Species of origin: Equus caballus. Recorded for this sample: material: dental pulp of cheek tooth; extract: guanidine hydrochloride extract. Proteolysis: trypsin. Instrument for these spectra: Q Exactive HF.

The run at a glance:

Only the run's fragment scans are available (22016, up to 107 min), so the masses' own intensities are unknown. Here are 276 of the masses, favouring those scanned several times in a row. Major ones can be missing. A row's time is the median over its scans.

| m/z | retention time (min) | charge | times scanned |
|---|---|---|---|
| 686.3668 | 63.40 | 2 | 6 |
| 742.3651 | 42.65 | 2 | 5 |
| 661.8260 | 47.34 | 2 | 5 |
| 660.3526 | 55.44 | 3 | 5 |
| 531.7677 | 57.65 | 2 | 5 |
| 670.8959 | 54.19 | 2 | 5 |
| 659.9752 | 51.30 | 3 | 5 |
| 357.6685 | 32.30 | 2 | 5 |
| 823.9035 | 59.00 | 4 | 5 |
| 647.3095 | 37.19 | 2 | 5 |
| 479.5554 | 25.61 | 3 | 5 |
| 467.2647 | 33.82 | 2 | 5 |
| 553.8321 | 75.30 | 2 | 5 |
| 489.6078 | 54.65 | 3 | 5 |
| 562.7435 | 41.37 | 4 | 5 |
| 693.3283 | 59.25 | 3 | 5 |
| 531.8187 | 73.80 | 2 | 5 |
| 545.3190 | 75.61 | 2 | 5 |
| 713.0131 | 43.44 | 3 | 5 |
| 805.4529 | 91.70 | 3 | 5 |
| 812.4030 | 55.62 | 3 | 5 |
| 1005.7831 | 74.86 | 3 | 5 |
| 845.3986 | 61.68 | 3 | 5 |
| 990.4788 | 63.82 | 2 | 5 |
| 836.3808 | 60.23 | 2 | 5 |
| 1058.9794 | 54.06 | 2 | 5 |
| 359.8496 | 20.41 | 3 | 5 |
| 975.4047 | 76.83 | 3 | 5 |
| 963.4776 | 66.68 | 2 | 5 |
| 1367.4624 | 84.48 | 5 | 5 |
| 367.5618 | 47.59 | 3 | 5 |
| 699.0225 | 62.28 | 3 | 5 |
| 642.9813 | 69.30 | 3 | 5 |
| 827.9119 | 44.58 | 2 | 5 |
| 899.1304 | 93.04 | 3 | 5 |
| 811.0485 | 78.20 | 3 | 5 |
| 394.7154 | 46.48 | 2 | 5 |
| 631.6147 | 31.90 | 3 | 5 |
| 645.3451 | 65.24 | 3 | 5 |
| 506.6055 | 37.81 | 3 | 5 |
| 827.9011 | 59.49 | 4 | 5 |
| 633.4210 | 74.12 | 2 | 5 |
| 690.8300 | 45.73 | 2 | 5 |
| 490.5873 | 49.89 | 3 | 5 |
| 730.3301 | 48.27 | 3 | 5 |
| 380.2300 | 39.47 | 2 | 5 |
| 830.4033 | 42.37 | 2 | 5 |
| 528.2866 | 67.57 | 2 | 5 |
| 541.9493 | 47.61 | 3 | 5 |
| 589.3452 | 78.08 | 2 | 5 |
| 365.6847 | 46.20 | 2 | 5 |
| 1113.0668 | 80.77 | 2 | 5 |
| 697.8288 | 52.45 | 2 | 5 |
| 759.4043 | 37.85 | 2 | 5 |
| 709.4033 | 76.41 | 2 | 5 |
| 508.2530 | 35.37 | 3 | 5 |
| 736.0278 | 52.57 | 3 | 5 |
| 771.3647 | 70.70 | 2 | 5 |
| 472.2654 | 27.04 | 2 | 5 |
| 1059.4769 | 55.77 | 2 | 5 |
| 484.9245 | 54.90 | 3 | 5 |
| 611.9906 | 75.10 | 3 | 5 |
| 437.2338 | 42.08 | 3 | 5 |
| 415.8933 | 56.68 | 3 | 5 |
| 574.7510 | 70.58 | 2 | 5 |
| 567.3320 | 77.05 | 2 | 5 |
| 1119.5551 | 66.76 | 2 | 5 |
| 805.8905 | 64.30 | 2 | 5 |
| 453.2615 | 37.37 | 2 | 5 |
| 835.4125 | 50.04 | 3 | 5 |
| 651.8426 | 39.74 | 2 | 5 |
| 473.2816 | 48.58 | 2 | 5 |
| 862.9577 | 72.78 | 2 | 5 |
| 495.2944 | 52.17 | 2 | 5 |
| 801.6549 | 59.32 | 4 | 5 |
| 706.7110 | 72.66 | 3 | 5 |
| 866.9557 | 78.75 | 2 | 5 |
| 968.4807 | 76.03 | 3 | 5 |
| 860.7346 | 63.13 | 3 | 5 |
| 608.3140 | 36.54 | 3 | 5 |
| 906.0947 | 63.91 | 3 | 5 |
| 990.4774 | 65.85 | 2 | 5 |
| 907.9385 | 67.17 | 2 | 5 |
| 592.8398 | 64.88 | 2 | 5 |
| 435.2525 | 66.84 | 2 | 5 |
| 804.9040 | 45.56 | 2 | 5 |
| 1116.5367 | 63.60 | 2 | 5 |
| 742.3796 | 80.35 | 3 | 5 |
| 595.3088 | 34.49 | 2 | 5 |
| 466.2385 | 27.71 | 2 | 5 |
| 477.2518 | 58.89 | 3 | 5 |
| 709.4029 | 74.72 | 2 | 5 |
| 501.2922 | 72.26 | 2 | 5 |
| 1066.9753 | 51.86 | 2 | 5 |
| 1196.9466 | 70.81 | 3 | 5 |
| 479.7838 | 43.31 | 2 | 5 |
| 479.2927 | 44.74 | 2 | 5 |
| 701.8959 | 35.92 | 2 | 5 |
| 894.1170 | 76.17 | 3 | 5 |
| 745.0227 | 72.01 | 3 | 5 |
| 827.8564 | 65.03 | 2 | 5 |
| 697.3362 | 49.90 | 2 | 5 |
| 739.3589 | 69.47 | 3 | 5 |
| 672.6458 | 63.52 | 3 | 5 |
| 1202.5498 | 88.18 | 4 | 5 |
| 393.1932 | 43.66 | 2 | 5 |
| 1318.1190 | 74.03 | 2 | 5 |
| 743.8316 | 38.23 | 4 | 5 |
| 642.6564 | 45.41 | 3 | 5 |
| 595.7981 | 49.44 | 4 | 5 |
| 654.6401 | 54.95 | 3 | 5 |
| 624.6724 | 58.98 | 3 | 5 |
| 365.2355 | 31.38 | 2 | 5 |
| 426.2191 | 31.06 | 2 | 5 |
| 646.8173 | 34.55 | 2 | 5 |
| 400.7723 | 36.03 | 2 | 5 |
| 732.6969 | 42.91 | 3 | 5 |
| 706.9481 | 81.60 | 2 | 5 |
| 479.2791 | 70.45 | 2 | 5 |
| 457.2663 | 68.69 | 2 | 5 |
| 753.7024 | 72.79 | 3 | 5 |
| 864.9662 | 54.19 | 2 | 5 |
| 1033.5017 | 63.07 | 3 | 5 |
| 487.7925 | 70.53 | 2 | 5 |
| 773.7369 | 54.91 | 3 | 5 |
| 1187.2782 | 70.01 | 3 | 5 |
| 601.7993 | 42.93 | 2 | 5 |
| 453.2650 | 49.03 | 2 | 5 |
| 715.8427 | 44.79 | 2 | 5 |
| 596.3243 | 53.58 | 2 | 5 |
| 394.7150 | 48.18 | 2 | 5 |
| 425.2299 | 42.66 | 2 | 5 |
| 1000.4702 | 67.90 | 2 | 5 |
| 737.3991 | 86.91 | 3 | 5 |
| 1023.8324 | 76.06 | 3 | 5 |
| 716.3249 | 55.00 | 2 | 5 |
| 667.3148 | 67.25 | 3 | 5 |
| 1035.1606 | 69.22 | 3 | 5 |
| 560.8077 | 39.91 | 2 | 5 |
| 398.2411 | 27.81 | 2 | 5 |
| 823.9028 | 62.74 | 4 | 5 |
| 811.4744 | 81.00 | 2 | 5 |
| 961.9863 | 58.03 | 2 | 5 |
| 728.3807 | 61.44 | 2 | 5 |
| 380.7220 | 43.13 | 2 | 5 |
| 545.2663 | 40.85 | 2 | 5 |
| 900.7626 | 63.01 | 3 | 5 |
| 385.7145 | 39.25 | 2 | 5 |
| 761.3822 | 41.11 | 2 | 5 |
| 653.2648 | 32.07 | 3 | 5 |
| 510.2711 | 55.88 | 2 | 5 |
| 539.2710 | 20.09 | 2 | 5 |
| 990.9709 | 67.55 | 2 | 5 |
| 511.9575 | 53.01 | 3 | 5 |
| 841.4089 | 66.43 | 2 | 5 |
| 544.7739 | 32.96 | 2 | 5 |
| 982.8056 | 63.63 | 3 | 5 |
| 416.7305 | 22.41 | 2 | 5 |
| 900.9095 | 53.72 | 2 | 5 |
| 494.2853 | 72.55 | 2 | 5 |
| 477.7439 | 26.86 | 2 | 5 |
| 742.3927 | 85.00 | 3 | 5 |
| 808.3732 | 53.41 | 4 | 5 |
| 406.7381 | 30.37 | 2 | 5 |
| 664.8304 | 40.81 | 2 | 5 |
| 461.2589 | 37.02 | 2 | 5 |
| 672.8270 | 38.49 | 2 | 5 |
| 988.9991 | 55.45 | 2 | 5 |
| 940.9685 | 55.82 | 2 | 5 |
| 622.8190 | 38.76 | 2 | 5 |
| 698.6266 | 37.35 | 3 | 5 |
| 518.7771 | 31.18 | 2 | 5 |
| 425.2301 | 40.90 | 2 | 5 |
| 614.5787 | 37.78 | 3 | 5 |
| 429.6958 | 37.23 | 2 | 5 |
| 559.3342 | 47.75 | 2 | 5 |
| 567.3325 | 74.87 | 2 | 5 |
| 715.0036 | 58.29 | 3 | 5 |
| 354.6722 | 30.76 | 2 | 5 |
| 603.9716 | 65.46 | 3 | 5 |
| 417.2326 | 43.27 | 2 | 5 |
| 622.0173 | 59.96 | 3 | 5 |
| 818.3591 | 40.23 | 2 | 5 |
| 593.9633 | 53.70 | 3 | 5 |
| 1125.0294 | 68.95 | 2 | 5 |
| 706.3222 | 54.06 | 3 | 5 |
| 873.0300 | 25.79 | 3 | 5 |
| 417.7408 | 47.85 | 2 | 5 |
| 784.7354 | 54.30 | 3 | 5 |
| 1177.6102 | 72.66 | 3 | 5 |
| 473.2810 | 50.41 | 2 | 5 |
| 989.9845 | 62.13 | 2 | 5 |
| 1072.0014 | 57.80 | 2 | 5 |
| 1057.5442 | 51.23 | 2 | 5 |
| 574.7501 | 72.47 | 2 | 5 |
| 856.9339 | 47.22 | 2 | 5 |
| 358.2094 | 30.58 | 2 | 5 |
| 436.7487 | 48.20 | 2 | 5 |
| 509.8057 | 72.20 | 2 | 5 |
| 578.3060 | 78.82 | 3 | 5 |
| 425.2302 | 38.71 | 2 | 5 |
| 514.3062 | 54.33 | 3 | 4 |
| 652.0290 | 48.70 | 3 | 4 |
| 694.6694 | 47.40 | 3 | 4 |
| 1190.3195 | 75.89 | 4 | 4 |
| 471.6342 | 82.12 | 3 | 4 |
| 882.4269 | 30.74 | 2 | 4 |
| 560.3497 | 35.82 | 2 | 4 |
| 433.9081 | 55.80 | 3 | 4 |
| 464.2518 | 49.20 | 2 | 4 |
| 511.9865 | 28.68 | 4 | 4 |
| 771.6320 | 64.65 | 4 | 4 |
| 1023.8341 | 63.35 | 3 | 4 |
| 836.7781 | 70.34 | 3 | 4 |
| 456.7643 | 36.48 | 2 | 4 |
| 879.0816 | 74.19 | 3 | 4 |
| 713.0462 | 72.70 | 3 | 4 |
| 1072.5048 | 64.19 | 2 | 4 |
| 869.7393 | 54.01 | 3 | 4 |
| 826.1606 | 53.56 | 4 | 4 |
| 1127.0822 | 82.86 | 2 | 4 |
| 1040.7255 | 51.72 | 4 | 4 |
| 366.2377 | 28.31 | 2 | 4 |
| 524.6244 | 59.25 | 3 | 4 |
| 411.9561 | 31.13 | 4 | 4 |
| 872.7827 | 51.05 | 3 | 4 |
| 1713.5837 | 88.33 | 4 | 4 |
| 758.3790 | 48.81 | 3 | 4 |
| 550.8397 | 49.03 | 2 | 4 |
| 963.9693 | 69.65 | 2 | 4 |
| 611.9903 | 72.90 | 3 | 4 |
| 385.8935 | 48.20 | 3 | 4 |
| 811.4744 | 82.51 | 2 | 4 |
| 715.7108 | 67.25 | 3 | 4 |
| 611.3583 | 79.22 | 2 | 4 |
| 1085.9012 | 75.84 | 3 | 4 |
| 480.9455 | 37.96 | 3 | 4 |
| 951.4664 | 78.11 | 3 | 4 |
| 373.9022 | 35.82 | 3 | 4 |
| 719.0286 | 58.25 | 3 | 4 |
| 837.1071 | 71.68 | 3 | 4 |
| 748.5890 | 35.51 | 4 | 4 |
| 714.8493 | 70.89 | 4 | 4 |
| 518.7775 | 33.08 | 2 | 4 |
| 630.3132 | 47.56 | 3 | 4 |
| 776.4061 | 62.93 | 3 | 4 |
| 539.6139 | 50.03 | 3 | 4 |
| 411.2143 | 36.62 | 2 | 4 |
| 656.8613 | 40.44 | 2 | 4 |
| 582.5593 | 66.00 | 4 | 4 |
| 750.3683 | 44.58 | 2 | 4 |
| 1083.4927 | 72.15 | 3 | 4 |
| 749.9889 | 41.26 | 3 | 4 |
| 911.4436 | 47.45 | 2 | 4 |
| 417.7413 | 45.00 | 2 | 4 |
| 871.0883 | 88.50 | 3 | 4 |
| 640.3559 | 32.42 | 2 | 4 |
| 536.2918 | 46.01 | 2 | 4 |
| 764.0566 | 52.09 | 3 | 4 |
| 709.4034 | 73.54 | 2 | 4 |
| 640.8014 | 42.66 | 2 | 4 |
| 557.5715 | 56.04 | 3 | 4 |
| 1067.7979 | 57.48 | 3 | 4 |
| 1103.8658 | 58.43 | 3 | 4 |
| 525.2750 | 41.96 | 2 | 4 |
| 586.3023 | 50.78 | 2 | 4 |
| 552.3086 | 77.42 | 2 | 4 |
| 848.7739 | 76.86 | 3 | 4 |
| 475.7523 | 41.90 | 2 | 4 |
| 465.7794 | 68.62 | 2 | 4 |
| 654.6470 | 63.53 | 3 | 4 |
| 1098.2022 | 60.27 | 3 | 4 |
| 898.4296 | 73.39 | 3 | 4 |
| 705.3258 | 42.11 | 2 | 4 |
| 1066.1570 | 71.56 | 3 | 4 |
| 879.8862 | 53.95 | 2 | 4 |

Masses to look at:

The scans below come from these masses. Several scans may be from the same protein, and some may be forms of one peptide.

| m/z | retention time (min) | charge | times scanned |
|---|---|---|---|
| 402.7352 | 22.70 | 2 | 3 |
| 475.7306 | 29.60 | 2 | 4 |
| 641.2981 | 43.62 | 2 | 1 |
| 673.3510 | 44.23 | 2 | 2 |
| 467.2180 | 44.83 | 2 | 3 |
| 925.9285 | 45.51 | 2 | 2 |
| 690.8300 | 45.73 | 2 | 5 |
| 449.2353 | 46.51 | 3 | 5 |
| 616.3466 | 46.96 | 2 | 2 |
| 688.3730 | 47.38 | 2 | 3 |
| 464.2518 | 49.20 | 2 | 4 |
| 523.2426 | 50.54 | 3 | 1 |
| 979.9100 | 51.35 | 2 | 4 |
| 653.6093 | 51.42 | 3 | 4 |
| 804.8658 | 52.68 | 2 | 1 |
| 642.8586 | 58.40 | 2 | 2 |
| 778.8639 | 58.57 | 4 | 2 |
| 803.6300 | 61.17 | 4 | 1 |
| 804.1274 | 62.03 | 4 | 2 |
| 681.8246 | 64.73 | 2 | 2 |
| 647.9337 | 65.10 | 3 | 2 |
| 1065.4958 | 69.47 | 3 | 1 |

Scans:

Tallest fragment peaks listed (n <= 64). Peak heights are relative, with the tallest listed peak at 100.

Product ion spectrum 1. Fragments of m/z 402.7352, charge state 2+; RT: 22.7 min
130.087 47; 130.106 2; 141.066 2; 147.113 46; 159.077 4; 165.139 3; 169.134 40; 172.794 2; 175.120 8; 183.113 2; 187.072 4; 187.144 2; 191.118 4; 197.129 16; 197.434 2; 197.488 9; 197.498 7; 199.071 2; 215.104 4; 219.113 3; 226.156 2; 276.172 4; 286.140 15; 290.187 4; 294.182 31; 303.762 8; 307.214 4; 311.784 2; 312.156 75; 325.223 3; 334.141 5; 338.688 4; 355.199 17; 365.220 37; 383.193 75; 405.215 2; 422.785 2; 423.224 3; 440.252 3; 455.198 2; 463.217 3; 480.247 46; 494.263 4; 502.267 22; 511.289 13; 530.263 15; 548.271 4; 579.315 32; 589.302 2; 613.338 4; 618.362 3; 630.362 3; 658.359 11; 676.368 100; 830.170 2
Putative peptide: KPVDAFK
Chance of being right: 0.99
Source protein: Lactotransferrin (LTF, O77811)
Marked peaks: y1-NH3 at 130.087, y1 at 147.113, int(DA-CO) at 159.077, int(PV-CO) at 169.134, int(DA) at 187.072, int(AF-CO) at 191.118, int(PV) at 197.129, int(VD) at 215.104, int(AF) at 219.113, b2 at 226.156, y2-H2O at 276.172, int(VDA) at 286.140, y2 at 294.182, b3-H2O at 307.214, int(PVD) at 312.156, b3 at 325.223, int(DAF) at 334.141, y6++ at 338.688, y3 at 365.220, int(PVDA) at 383.193, b4-NH3 at 423.224, b4 at 440.252, y4-NH3 at 463.217, y4 at 480.247, b5-NH3 at 494.263, b5 at 511.289, int(PVDAF) at 530.263, y5 at 579.315, a6 at 630.362, b6 at 658.359, y6 at 676.368

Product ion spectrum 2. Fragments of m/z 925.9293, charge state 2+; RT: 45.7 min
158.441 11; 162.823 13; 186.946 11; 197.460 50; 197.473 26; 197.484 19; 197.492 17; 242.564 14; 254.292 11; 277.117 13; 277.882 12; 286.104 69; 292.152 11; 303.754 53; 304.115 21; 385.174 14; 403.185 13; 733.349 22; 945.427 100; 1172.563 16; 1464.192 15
Putative peptide: DSTVFENLPDEADRDK
Chance of being right: 0.90
Source protein: Lactotransferrin (LTF, O77811)
Marked peaks: int(FE) at 277.117, b3-H2O at 286.104, b3 at 304.115, b4-H2O at 385.174, b4 at 403.185, y6 at 733.349, y8 at 945.427, y10 at 1172.563

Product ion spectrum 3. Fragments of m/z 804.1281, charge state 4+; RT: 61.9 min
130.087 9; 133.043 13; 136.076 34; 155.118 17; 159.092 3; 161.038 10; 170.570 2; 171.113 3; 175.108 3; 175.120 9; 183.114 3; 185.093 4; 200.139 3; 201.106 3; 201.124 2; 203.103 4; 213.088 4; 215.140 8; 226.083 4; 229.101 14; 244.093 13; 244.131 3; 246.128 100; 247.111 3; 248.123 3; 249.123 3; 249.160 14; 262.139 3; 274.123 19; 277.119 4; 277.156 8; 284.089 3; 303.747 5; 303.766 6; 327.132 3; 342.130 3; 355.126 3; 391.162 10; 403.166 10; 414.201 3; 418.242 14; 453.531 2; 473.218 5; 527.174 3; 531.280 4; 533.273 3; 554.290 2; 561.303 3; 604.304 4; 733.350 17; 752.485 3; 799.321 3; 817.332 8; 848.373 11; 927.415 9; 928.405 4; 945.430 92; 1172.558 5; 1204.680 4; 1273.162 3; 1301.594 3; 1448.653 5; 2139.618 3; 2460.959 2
Putative peptide: C(cam)LEN(deam)GAGDVAFVKDSTVFENLPDEADRDK via the M+1 peak
Chance of being right: 0.75
Alternative assignments: C(cam)LENGAGDVAFVKDSTVFENLPDEADRDK via the M+2 peak (0.15)
The extra dalton could be deamidation or an isotope peak.
Source protein: Lactotransferrin (LTF, O77811)
Marked peaks for the leading candidate: y1-NH3 at 130.087, a1 at 133.043, int(VA) at 171.113, int(TV-H2O) at 183.114, int(PD-CO) at 185.093, int(TV) at 201.124, int(PD) at 213.088, int(EN-H2O) at 226.083, int(EN) at 244.093, y2-H2O at 244.131, a2 at 246.128, int(FE-CO) at 249.123, y2 at 262.139, b2 at 274.123, int(FE) at 277.119, int(PDE) at 342.130, int(FEN) at 391.162, b3 at 403.166, y3 at 418.242, y8++ at 473.218, y4 at 533.273, y5 at 604.304, y6 at 733.350, y7 at 848.373, y8-H2O at 927.415, y8-NH3 at 928.405, y8 at 945.430, y10 at 1172.558, y11 at 1301.594, y12 at 1448.653

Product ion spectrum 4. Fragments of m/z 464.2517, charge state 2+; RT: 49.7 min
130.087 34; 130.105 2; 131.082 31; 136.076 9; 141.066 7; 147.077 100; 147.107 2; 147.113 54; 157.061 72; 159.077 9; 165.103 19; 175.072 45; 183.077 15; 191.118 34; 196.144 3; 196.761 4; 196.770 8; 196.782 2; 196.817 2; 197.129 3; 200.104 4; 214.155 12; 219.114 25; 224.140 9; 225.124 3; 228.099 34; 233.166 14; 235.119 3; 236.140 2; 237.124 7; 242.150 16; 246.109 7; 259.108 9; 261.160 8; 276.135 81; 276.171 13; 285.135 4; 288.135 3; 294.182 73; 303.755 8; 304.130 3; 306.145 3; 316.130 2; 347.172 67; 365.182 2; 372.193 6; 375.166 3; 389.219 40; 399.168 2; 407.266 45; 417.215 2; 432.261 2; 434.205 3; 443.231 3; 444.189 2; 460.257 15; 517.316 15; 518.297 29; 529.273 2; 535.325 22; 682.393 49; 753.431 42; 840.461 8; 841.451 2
Putative peptide: SSAFQLFK
Chance of being right: 0.99
Source protein: Lactotransferrin (LTF, O77811)
Marked peaks: y1-NH3 at 130.087, int(SA-CO) at 131.082, int(SA-H2O) at 141.066, a2 at 147.077, y1 at 147.113, b2-H2O at 157.061, int(SA) at 159.077, b2 at 175.072, int(AF-CO) at 191.118, int(QL-CO) at 214.155, int(AF) at 219.114, b3-H2O at 228.099, int(LF-CO) at 233.166, int(QL) at 242.150, b3 at 246.109, int(LF) at 261.160, int(FQ) at 276.135, y2-H2O at 276.171, int(SAF-H2O) at 288.135, y2 at 294.182, int(SAF) at 306.145, int(AFQ) at 347.172, b4-H2O at 375.166, int(FQL) at 389.219, y3 at 407.266, int(SAFQ) at 434.205, int(AFQL) at 460.257, y4-H2O at 517.316, y4-NH3 at 518.297, y4 at 535.325, y5 at 682.393, y6 at 753.431, y7 at 840.461

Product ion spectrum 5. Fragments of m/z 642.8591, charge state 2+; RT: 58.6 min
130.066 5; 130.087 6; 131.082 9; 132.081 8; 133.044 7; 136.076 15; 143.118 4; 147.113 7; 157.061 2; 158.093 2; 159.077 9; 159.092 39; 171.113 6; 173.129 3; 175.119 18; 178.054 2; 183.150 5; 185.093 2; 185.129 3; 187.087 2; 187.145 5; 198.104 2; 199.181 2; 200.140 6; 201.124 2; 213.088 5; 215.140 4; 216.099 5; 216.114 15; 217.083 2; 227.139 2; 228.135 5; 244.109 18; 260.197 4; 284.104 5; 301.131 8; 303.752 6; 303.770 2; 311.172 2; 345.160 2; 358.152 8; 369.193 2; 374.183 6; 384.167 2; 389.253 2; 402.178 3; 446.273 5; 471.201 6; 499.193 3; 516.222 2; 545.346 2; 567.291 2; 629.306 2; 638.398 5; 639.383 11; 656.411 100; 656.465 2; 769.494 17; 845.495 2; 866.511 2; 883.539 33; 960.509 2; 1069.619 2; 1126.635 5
Putative peptide: SAGWNIPIGTLR
Chance of being right: 0.99
Source protein: Lactotransferrin (LTF, O77811)
Marked peaks: a2 at 131.082, int(IG-CO) at 143.118, y1-NH3 at 158.093, b2 at 159.077, imm W at 159.092, int(IG) at 171.113, y1 at 175.119, int(TL-CO) at 187.145, int(NI-CO) at 200.140, int(TL) at 215.140, b3 at 216.099, int(GW-CO) at 216.114, int(NI) at 228.135, int(GW) at 244.109, int(WN) at 301.131, int(GWN) at 358.152, a4 at 374.183, b4-H2O at 384.167, y3 at 389.253, b4 at 402.178, y4 at 446.273, b5-NH3 at 499.193, b5 at 516.222, b6 at 629.306, y6-H2O at 638.398, y6-NH3 at 639.383, y6 at 656.411, y7 at 769.494, y8-NH3 at 866.511, y8 at 883.539, y9 at 1069.619, y10 at 1126.635

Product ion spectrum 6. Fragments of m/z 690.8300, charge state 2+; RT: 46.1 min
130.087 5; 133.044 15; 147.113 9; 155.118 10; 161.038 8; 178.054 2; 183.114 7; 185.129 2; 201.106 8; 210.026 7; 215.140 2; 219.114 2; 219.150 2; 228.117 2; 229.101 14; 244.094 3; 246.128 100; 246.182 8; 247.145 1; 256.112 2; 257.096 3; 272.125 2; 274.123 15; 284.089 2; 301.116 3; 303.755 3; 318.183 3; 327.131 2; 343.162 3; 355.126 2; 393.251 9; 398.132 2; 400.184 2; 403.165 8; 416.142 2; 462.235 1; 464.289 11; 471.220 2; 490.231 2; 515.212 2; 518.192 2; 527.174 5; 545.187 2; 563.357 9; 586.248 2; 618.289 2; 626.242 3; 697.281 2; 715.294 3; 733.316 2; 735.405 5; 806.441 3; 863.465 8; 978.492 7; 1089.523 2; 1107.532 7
Putative peptide: C(cam)LEN(deam)GAGDVAFVK
Chance of being right: 0.99
Source protein: Lactotransferrin (LTF, O77811)
Marked peaks: y1-NH3 at 130.087, a1 at 133.044, y1 at 147.113, int(AF) at 219.114, int(FV-CO) at 219.150, int(N(deam)GA) at 244.094, a2 at 246.128, y2 at 246.182, int(FV) at 247.145, b2-H2O at 256.112, int(GDV) at 272.125, b2 at 274.123, int(N(deam)GAG) at 301.116, int(VAF) at 318.183, int(AGDV) at 343.162, y3 at 393.251, b3 at 403.165, y4 at 464.289, b4 at 518.192, y5 at 563.357, y7 at 735.405, y8 at 806.441, y9 at 863.465, y10 at 978.492, y11-H2O at 1089.523, y11 at 1107.532

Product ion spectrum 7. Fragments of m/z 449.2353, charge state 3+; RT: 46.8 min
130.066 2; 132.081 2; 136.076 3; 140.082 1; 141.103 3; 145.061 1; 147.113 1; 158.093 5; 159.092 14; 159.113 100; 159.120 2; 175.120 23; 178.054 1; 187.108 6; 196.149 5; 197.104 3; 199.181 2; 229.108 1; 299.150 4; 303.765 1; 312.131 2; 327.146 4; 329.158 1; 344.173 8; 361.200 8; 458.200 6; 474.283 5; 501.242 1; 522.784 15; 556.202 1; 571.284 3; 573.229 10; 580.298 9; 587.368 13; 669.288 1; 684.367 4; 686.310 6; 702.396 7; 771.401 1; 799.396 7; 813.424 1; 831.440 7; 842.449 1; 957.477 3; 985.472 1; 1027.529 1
Putative peptide: SVDGREDLIWR
Chance of being right: 0.99
Source protein: Lactotransferrin (LTF, O77811)
Marked peaks: y1-NH3 at 158.093, imm W at 159.092, a2 at 159.113, y1 at 175.120, b2 at 187.108, int(DGR) at 329.158, y2-NH3 at 344.173, y2 at 361.200, int(DGRE) at 458.200, y3 at 474.283, y8++ at 522.784, y9++ at 580.298, y4 at 587.368, y5 at 702.396, y6-H2O at 813.424, y6 at 831.440, y8-NH3 at 1027.529

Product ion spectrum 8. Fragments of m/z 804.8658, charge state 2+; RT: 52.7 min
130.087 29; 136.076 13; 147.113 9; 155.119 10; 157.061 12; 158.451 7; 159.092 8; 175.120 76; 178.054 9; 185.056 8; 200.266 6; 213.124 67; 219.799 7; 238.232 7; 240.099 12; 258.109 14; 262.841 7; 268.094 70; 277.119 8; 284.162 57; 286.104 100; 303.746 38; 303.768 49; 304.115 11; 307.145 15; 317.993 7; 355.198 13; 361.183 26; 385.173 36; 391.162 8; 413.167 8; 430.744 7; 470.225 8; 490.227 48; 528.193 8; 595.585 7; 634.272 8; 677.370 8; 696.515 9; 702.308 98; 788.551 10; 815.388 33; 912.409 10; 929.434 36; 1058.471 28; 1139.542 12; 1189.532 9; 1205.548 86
Putative peptide: DSTVFENLPDEADR via the M+1 peak
Chance of being right: 0.99
Source protein: Lactotransferrin (LTF, O77811)
Marked peaks: y1 at 175.120, b2-H2O at 185.056, int(FE) at 277.119, b3-H2O at 286.104, b3 at 304.115, y3 at 361.183, b4-H2O at 385.173, int(FEN) at 391.162, int(PDEA) at 413.167, y4 at 490.227, int(PDEAD) at 528.193, y6 at 702.308, y7 at 815.388, y8-NH3 at 912.409, y8 at 929.434, y9 at 1058.471, y10 at 1205.548

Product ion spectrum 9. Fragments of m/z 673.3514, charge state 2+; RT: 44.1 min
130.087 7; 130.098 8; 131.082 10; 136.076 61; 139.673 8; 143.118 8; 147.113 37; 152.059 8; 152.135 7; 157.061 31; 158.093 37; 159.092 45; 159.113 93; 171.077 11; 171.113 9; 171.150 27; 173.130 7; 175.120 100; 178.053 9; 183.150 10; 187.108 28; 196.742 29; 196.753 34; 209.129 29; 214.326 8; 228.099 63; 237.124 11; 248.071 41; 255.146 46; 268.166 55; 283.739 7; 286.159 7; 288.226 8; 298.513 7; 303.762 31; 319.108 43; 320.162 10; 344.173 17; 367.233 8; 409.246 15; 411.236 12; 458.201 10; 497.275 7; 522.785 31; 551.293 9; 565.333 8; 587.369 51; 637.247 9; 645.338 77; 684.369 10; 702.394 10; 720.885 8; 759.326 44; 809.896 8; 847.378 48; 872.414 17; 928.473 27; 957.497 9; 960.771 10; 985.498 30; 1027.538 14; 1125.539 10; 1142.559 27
Same neutral mass as scan 7, at another charge, but 3 min earlier. The peaks in common include that scan's b2, y1, y4, y5 and y8++.
Putative peptide: SVDGREDLIWR
Chance of being right: 0.99
Source protein: Lactotransferrin (LTF, O77811)
Marked peaks: y1-NH3 at 158.093, imm W at 159.092, a2 at 159.113, y1 at 175.120, b2 at 187.108, y2-NH3 at 344.173, int(DGRE) at 458.201, y8++ at 522.785, y4 at 587.369, y5 at 702.394, b7 at 759.326, b8 at 872.414, a9 at 957.497, b9 at 985.498, y8-NH3 at 1027.538, y9-NH3 at 1142.559

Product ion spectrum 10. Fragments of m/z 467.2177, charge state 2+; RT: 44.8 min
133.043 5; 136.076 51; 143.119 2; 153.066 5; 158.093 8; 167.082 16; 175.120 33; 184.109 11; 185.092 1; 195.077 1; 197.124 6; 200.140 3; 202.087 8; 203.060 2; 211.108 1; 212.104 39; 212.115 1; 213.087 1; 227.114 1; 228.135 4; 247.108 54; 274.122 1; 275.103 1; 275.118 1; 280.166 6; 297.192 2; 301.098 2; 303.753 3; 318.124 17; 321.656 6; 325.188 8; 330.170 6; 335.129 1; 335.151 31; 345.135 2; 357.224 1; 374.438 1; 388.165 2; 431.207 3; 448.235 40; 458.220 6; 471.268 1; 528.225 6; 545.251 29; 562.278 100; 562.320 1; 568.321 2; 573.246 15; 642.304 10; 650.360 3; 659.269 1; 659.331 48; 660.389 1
Putative peptide: (pyro)-QYPNLC(cam)R
Chance of being right: 0.99
Source protein: Lactotransferrin (LTF, O77811)
Marked peaks: imm C(cam) at 133.043, imm Y at 136.076, y1-NH3 at 158.093, y1 at 175.120, int(PN-CO) at 184.109, int(NL-CO) at 200.140, int(PN) at 212.104, int(NL) at 228.135, a2 at 247.108, int(LC(cam)) at 274.122, b2 at 275.103, y2-NH3 at 318.124, y5-NH3++ at 321.656, int(PNL) at 325.188, y5++ at 330.170, y2 at 335.151, int(NLC(cam)) at 388.165, y3-NH3 at 431.207, y3 at 448.235, y4-NH3 at 545.251, y4 at 562.278, y5-NH3 at 642.304, y5 at 659.331

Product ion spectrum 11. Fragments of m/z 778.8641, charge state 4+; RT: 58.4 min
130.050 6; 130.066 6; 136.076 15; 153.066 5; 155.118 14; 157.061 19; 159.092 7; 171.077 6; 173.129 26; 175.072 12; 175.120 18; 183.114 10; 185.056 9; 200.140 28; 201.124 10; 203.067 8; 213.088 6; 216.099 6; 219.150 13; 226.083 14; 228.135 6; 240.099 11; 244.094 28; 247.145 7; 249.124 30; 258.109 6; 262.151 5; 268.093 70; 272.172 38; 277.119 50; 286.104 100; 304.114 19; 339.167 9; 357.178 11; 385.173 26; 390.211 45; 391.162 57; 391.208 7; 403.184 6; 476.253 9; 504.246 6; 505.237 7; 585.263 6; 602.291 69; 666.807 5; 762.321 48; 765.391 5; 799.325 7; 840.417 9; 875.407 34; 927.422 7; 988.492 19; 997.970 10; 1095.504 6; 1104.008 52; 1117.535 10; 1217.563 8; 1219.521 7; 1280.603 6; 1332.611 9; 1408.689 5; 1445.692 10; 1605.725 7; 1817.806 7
Putative peptide: DSTVFENLPDEADRDKYELLC(cam)PDNTR
Chance of being right: 0.99
Source protein: Lactotransferrin (LTF, O77811)
Marked peaks: imm Y at 136.076, int(TV-CO) at 173.129, a2 at 175.072, y1 at 175.120, int(TV-H2O) at 183.114, b2-H2O at 185.056, int(NL-CO) at 200.140, int(TV) at 201.124, b2 at 203.067, int(PD) at 213.088, int(NT) at 216.099, int(VF-CO) at 219.150, int(EN-H2O) at 226.083, int(NL) at 228.135, int(EN) at 244.094, int(VF) at 247.145, int(FE-CO) at 249.124, int(FE) at 277.119, b3-H2O at 286.104, b3 at 304.114, int(ENL-H2O) at 339.167, int(ENL) at 357.178, b4-H2O at 385.173, y3 at 390.211, int(FEN) at 391.162, b4 at 403.184, int(FENL) at 504.246, y4 at 505.237, y5-NH3 at 585.263, y5 at 602.291, y6 at 762.321, y13++ at 840.417, y7 at 875.407, y8 at 988.492, y16++ at 997.970, y18-NH3++ at 1095.504, y18++ at 1104.008, y9 at 1117.535, y20++ at 1217.563, y10 at 1280.603, y11 at 1408.689

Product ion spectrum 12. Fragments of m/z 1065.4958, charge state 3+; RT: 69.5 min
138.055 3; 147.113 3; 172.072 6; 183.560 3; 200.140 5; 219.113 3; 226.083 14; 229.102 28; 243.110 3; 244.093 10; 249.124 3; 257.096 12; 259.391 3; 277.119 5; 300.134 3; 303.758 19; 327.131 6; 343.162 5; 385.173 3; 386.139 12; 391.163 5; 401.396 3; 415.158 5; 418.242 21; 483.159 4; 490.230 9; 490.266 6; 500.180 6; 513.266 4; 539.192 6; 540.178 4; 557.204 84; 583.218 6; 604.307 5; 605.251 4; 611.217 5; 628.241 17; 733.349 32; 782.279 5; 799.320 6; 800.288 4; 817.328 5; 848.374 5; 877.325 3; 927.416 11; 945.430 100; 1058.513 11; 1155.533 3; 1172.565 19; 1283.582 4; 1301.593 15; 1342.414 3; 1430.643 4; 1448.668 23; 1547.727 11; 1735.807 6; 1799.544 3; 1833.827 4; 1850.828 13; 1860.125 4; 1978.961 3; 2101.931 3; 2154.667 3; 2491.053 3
Against scan 2, this peptide measures about 1343.62 Da heavier. The peaks in common include that scan's y6, y8 and y10.
Putative peptide: C(pyrocam)LENGAGDVAFVKDSTVFENLPDEADRDK
Chance of being right: 0.75
Source protein: Lactotransferrin (LTF, O77811), if the peptide is right
Marked peaks: y1 at 147.113, int(NG) at 172.072, int(AF) at 219.113, int(EN-H2O) at 226.083, a2 at 229.102, int(NGA) at 243.110, int(EN) at 244.093, int(FE-CO) at 249.124, b2 at 257.096, int(FE) at 277.119, int(AGDV) at 343.162, b3 at 386.139, int(FEN) at 391.163, y3 at 418.242, b4-NH3 at 483.159, int(VFEN) at 490.230, int(FVKD) at 490.266, b4 at 500.180, b5-H2O at 539.192, b5-NH3 at 540.178, b5 at 557.204, y5 at 604.307, b6-NH3 at 611.217, b6 at 628.241, y6 at 733.349, b8-H2O at 782.279, b8 at 800.288, y7 at 848.374, y8-H2O at 927.416, y8 at 945.430, y9 at 1058.513, y10-NH3 at 1155.533, y10 at 1172.565, y11-H2O at 1283.582, y11 at 1301.593, y12 at 1448.668, y13 at 1547.727, y15 at 1735.807, y16-NH3 at 1833.827, y16 at 1850.828

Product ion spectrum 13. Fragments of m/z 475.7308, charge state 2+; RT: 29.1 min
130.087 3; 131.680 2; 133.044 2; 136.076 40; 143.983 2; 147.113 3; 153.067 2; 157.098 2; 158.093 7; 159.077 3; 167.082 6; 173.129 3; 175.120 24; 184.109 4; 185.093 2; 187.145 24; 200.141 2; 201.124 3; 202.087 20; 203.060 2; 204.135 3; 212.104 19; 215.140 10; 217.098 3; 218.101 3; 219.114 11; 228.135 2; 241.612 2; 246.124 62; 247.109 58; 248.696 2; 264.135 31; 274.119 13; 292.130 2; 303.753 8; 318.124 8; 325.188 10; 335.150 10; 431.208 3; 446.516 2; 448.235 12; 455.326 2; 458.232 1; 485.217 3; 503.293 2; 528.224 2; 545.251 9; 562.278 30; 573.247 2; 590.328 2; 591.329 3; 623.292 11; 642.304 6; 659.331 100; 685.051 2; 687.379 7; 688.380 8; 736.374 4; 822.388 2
Against scan 10, this peptide measures about 17.03 Da heavier. Recurring here: scan 10's y1, y2, y3, y4 and y5. Shifted by that mass: that scan's b2 to 292.130.
Putative peptide: QYPNLC(cam)R
Chance of being right: 0.99
Source protein: Lactotransferrin (LTF, O77811)
Marked peaks: imm C(cam) at 133.044, imm Y at 136.076, y1-NH3 at 158.093, y1 at 175.120, int(PN-CO) at 184.109, int(NL-CO) at 200.141, int(PN) at 212.104, int(NL) at 228.135, a2 at 264.135, b2-H2O at 274.119, b2 at 292.130, y2-NH3 at 318.124, int(PNL) at 325.188, y2 at 335.150, y3-NH3 at 431.208, y3 at 448.235, b4-H2O at 485.217, y4-NH3 at 545.251, y4 at 562.278, y5-NH3 at 642.304, y5 at 659.331, y6 at 822.388

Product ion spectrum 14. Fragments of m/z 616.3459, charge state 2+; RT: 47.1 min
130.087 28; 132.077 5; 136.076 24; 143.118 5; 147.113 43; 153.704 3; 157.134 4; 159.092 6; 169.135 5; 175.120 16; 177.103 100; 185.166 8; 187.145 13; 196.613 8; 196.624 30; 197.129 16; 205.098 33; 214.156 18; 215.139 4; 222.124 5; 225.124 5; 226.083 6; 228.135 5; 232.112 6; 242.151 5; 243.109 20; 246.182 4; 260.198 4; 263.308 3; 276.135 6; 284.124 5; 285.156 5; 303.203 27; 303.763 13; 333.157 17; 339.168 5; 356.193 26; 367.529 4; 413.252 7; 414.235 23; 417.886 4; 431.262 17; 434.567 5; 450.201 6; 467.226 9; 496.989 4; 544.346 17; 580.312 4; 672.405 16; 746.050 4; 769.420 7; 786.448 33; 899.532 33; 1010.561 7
Putative peptide: GFQLNQLQGVK
Chance of being right: 0.99
Source protein: Lactotransferrin (LTF, O77811)
Marked peaks: y1-NH3 at 130.087, y1 at 147.113, a2 at 177.103, b2 at 205.098, int(QL-CO) at 214.156, int(LN) at 228.135, int(QL) at 242.151, int(NQ) at 243.109, y2 at 246.182, int(FQ) at 276.135, int(QGV) at 285.156, y3 at 303.203, b3 at 333.157, int(QLN) at 356.193, y4-H2O at 413.252, y4-NH3 at 414.235, y4 at 431.262, y5 at 544.346, y6 at 672.405, y7-NH3 at 769.420, y7 at 786.448, y8 at 899.532, y9-NH3 at 1010.561

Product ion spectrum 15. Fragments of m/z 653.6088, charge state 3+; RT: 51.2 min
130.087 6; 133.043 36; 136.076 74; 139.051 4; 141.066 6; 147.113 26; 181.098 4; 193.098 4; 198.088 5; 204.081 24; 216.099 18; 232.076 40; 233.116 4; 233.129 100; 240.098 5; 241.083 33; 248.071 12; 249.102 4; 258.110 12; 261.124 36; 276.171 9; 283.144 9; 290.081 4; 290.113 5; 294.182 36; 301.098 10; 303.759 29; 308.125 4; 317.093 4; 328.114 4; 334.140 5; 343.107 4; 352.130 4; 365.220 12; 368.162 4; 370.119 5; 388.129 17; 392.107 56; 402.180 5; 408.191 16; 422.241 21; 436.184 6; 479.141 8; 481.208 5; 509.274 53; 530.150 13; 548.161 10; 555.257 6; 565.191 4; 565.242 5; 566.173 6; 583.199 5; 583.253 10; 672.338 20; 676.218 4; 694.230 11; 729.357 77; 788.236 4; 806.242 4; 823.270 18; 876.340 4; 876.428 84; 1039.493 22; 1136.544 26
Putative peptide: C(cam)AC(cam)SSQEPYFGYSGAFK
Chance of being right: 0.99
Source protein: Lactotransferrin (LTF, O77811)
Marked peaks: y1-NH3 at 130.087, a1 at 133.043, imm Y at 136.076, y1 at 147.113, int(SQ-H2O) at 198.088, a2 at 204.081, int(SQ) at 216.099, b2 at 232.076, int(PY-CO) at 233.129, int(QE-H2O) at 240.098, int(C(cam)S) at 248.071, int(QE) at 258.110, int(PY) at 261.124, y2-H2O at 276.171, int(GYS-H2O) at 290.113, y2 at 294.182, int(GYS) at 308.125, y3 at 365.220, int(YFG) at 368.162, b3 at 392.107, int(PYF) at 408.191, y4 at 422.241, b4 at 479.141, y5 at 509.274, b5-H2O at 548.161, b5 at 566.173, y6 at 672.338, b6-H2O at 676.218, b6 at 694.230, y7 at 729.357, b7-NH3 at 806.242, b7 at 823.270, y8 at 876.428, y9 at 1039.493, y10 at 1136.544

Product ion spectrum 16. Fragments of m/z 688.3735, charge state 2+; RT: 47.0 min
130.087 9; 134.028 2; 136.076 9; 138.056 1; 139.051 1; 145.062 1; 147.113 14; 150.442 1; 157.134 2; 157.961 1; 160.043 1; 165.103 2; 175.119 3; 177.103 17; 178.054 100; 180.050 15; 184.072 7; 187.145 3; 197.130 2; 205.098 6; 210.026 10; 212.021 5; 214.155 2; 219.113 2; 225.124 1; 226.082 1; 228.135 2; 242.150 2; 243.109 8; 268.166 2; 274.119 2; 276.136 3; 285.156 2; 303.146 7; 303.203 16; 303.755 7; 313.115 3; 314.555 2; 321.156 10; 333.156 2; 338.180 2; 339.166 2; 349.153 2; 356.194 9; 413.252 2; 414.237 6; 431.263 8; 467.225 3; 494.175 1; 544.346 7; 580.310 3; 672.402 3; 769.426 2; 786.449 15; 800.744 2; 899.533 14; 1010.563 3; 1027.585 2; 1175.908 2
Relative to scan 14, the neutral mass is about 144.06 Da heavier. Recurring here: that scan's y1, y3, y4, y5, y6, y7 and y8. Shifted by that mass: that scan's b2 to 349.153 (b4 here).
Putative peptide: GSGFQLNQLQGVK
Chance of being right: 0.99
Source protein: Lactotransferrin (LTF, O77811)
Marked peaks: y1-NH3 at 130.087, b2 at 145.062, y1 at 147.113, b3-H2O at 184.072, int(QGV) at 285.156, y3 at 303.203, a4 at 321.156, int(GFQ) at 333.156, b4 at 349.153, int(QLN) at 356.194, y4-H2O at 413.252, y4-NH3 at 414.237, y4 at 431.263, y5 at 544.346, y6 at 672.402, y7-NH3 at 769.426, y7 at 786.449, y8 at 899.533, y9-NH3 at 1010.563, y9 at 1027.585

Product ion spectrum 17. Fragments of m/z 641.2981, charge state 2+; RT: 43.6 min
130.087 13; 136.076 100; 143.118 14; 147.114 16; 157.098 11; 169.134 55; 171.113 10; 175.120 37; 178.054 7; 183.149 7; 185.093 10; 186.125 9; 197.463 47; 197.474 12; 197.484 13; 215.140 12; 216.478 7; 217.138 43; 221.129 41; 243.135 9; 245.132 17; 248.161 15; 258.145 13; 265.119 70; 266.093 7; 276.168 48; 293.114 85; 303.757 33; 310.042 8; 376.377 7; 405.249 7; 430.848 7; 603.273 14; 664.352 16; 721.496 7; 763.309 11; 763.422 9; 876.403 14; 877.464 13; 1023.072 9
Putative peptide: YELLC(cam)PDN(deam)TR
Chance of being right: 0.99
Source protein: Lactotransferrin (LTF, O77811)
Marked peaks: imm Y at 136.076, y1 at 175.120, int(EL-CO) at 215.140, int(EL) at 243.135, a2 at 265.119, y2 at 276.168, b2 at 293.114, y5 at 603.273, y6 at 763.309, y7 at 876.403

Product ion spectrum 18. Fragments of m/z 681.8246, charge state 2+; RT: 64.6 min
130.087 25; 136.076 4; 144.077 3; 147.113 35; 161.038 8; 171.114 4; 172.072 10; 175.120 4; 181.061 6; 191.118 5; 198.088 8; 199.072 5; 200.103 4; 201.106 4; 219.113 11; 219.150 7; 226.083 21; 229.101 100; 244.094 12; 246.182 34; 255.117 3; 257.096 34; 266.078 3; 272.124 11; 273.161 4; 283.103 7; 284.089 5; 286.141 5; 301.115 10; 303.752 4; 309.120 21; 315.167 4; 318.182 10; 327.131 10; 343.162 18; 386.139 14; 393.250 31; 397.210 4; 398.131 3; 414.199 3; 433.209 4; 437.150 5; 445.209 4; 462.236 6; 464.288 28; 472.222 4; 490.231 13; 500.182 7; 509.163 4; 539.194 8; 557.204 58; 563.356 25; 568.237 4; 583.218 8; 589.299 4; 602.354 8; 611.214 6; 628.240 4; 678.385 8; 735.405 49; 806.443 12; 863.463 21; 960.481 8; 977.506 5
Putative peptide: unknown

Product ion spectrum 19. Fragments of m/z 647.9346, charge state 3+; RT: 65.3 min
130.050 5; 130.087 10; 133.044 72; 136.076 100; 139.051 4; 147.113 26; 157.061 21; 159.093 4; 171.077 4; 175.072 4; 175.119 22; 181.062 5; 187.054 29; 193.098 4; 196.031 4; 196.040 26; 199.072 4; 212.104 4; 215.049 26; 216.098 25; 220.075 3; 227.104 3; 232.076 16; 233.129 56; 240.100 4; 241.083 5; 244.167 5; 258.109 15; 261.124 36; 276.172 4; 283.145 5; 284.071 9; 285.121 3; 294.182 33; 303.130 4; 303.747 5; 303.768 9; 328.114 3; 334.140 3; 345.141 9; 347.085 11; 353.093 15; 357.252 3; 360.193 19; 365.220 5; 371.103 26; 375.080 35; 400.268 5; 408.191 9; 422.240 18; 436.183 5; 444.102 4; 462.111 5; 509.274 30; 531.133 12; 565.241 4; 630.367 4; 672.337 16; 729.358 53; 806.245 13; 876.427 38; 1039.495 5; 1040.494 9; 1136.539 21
Compared with scan 15, the neutral mass is about 17.02 Da lighter. Shared peaks include scan 15's y3, y4, y5, y6, y7, y8, y9 and y10. Shifted by that mass: scan 15's b2 to 215.049, b3 to 375.080, b4 to 462.111, b7 to 806.245.
Putative peptide: C(pyrocam)AC(cam)SSQEPYFGYSGAFK
Chance of being right: 0.75
Source protein: Lactotransferrin (LTF, O77811), if the peptide is right
Marked peaks: y1-NH3 at 130.087, imm C(cam) at 133.044, imm Y at 136.076, y1 at 147.113, int(SS-H2O) at 157.061, int(SS) at 175.072, a2 at 187.054, b2 at 215.049, int(SQ) at 216.098, int(EP) at 227.104, int(AC(cam)) at 232.076, int(PY-CO) at 233.129, int(QE-H2O) at 240.100, int(QE) at 258.109, int(PY) at 261.124, y2-H2O at 276.172, int(SSQ-H2O) at 285.121, y2 at 294.182, int(SSQ) at 303.130, int(SQE) at 345.141, a3 at 347.085, y3 at 365.220, b3 at 375.080, int(PYF) at 408.191, y4 at 422.240, b4-H2O at 444.102, b4 at 462.111, y5 at 509.274, b5-H2O at 531.133, y6 at 672.337, y7 at 729.358, b7 at 806.245, y8 at 876.427, y9 at 1039.495, y10 at 1136.539

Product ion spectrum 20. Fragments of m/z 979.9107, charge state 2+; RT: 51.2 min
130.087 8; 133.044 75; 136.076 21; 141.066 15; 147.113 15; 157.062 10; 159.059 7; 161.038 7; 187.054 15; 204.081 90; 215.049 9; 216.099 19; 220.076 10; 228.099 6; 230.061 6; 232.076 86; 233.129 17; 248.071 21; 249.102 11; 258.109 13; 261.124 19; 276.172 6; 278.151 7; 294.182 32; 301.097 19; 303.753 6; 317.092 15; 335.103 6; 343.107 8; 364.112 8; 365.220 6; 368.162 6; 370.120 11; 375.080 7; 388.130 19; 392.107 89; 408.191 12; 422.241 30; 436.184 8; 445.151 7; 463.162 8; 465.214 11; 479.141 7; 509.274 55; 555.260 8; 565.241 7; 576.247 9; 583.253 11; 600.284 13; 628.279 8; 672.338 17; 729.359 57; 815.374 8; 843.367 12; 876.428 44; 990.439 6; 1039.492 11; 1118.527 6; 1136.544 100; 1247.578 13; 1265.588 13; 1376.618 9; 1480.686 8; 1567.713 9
The same neutral mass as scan 15, at another charge and at about the same time. Shared peaks include scan 15's y3, y4, y5, y6, y7, y8, y9 and y10.
Putative peptide: C(cam)AC(cam)SSQEPYFGYSGAFK
Chance of being right: 0.99
Source protein: Lactotransferrin (LTF, O77811)
Marked peaks: y1-NH3 at 130.087, a1 at 133.044, imm Y at 136.076, y1 at 147.113, a2 at 204.081, int(SQ) at 216.099, int(C(cam)S-CO) at 220.076, int(C(cam)S-H2O) at 230.061, b2 at 232.076, int(PY-CO) at 233.129, int(C(cam)S) at 248.071, int(QE) at 258.109, int(PY) at 261.124, y2-H2O at 276.172, y2 at 294.182, int(C(cam)SS-H2O) at 317.092, int(C(cam)SS) at 335.103, a3 at 364.112, y3 at 365.220, int(YFG) at 368.162, b3 at 392.107, int(PYF) at 408.191, y4 at 422.241, int(C(cam)SSQ) at 463.162, int(PYFG) at 465.214, b4 at 479.141, y5 at 509.274, int(PYFGY) at 628.279, y6 at 672.338, y7 at 729.359, y8 at 876.428, y9 at 1039.492, y10-H2O at 1118.527, y10 at 1136.544, y11-H2O at 1247.578, y11 at 1265.588, y12-NH3 at 1376.618, y13 at 1480.686, y14 at 1567.713

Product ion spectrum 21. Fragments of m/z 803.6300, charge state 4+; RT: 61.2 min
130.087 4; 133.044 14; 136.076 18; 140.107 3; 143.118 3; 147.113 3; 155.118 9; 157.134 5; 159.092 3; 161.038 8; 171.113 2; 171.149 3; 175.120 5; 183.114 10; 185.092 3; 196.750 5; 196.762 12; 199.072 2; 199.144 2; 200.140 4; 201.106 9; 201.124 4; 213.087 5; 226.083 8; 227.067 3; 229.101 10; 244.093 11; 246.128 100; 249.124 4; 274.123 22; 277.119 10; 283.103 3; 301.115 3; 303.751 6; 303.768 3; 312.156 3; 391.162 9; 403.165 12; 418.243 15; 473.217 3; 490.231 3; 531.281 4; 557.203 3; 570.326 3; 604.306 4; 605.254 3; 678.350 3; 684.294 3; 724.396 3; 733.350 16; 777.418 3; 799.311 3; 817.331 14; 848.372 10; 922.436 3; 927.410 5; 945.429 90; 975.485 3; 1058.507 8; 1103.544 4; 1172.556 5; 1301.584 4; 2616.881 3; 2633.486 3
Compared with scan 2, the neutral mass is about 1360.65 Da heavier. The peaks in common include scan 2's y6, y8 and y10.
Putative peptide: C(cam)LENGAGDVAFVKDSTVFENLPDEADRDK
Chance of being right: 0.90
Source protein: Lactotransferrin (LTF, O77811)
Marked peaks: y1-NH3 at 130.087, a1 at 133.044, int(VA-CO) at 143.118, y1 at 147.113, int(VA) at 171.113, int(TV-H2O) at 183.114, int(PD-CO) at 185.092, int(TV) at 201.124, int(PD) at 213.087, int(EN-H2O) at 226.083, int(EN) at 244.093, a2 at 246.128, int(FE-CO) at 249.124, b2 at 274.123, int(FE) at 277.119, int(ENG-H2O) at 283.103, int(ENG) at 301.115, int(FEN) at 391.162, b3 at 403.165, y3 at 418.243, y8++ at 473.217, int(VFEN) at 490.231, b5-NH3 at 557.203, y5 at 604.306, int(PDEADR) at 684.294, y6 at 733.350, b8-H2O at 799.311, y7 at 848.372, y8-H2O at 927.410, y8 at 945.429, y9 at 1058.507, y10 at 1172.556, y11 at 1301.584

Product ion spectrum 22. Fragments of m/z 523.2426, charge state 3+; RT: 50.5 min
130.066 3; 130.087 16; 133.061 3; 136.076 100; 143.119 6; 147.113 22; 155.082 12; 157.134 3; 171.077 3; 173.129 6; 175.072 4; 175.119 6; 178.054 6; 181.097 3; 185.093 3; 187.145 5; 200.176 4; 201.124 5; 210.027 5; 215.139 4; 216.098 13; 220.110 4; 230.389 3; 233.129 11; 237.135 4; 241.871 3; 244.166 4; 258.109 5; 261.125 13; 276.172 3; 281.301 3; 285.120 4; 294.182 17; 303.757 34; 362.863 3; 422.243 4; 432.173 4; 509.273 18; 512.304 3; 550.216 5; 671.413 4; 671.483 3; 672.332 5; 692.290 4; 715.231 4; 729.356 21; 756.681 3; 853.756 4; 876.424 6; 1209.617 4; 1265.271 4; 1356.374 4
Compared with scan 15, this peptide measures about 391.10 Da lighter. Shared peaks include scan 15's y1, y2, y4, y5, y6, y7 and y8. Shifted by that mass: that scan's b5 to 175.072 (b2 here), b7 to 432.173 (b4 here).
Putative peptide: SSQEPYFGYSGAFK
Chance of being right: 0.99
Source protein: Lactotransferrin (LTF, O77811)
Marked peaks: y1-NH3 at 130.087, imm Y at 136.076, y1 at 147.113, b2 at 175.072, int(SQ) at 216.098, int(PY-CO) at 233.129, int(QE) at 258.109, int(PY) at 261.125, y2-H2O at 276.172, b3-H2O at 285.120, y2 at 294.182, y4 at 422.243, b4 at 432.173, y5 at 509.273, y6 at 672.332, b6 at 692.290, y7 at 729.356, y8 at 876.424

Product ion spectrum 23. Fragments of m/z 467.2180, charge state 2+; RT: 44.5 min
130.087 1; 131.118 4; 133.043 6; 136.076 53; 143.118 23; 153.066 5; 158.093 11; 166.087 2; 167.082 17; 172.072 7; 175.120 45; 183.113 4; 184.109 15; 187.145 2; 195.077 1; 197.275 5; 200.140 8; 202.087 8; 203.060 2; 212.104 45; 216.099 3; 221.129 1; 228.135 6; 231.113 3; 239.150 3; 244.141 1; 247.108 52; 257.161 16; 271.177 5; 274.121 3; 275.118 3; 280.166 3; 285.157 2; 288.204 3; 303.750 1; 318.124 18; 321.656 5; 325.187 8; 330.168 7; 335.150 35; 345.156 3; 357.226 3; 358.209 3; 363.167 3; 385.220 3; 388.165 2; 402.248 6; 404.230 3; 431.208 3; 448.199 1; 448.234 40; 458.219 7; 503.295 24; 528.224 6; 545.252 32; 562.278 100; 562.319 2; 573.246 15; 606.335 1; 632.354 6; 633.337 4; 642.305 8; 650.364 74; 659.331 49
The same precursor as scan 10 and at about the same time. Recurring here: that scan's y1, y2, y3, y4, y5 and y5++.
Putative peptide: (pyro)-QYPNLC(cam)R
Chance of being right: 0.99
Source protein: Lactotransferrin (LTF, O77811)
Marked peaks: imm C(cam) at 133.043, imm Y at 136.076, y1-NH3 at 158.093, y1 at 175.120, int(PN-CO) at 184.109, int(NL-CO) at 200.140, int(PN) at 212.104, int(NL) at 228.135, a2 at 247.108, int(LC(cam)) at 274.121, y2-NH3 at 318.124, y5-NH3++ at 321.656, int(PNL) at 325.187, y5++ at 330.168, y2 at 335.150, int(NLC(cam)) at 388.165, y3-NH3 at 431.208, y3 at 448.234, y4-NH3 at 545.252, y4 at 562.278, y5-NH3 at 642.305, y5 at 659.331
Probable second peptide in the scan: GGGIFTNLR/2 at m/z 467.76, with b3 at 172.072, b4 at 285.157, y2 at 288.204, y3 at 402.248, y4 at 503.295, y5 at 650.364

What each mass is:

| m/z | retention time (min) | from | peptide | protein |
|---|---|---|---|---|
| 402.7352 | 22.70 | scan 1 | KPVDAFK | LTF |
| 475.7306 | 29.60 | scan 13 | QYPNLC(cam)R | LTF |
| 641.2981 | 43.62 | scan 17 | YELLC(cam)PDN(deam)TR | LTF |
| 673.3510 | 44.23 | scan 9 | SVDGREDLIWR | LTF |
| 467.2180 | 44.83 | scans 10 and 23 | (pyro)-QYPNLC(cam)R | LTF |
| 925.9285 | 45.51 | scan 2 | DSTVFENLPDEADRDK | LTF |
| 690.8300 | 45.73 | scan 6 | C(cam)LEN(deam)GAGDVAFVK | LTF |
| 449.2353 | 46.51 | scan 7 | SVDGREDLIWR | LTF |
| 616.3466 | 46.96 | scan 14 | GFQLNQLQGVK | LTF |
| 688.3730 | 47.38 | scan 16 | GSGFQLNQLQGVK | LTF |
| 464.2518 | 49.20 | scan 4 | SSAFQLFK | LTF |
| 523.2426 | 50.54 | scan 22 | SSQEPYFGYSGAFK | LTF |
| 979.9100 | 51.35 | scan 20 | C(cam)AC(cam)SSQEPYFGYSGAFK | LTF |
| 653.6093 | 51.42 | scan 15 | C(cam)AC(cam)SSQEPYFGYSGAFK | LTF |
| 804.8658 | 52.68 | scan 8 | DSTVFENLPDEADR via the M+1 peak | LTF |
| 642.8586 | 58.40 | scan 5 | SAGWNIPIGTLR | LTF |
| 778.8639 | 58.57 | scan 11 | DSTVFENLPDEADRDKYELLC(cam)PDNTR | LTF |
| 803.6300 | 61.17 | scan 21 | C(cam)LENGAGDVAFVKDSTVFENLPDEADRDK | LTF |
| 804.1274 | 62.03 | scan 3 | C(cam)LEN(deam)GAGDVAFVKDSTVFENLPDEADRDK via the M+1 peak (uncertain) | LTF |
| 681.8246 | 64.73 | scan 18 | no label | - |
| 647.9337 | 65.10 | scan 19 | C(pyrocam)AC(cam)SSQEPYFGYSGAFK (uncertain) | LTF, if the peptide is right |
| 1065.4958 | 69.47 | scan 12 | C(pyrocam)LENGAGDVAFVKDSTVFENLPDEADRDK (uncertain) | LTF, if the peptide is right |

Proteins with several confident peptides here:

- Scans 1, 2, 3, 4, 5, 6, 7, 8, 9, 10, 11, 13, 14, 15, 16, 17, 20, 21, 22 and 23: 15 peptides of Lactotransferrin (LTF, O77811). These scans cover residues 107-119, 128-139, 171-177, 187-249, 265-275 and 289-296 of its 695 residues. Scans 12 and 19 may belong here too.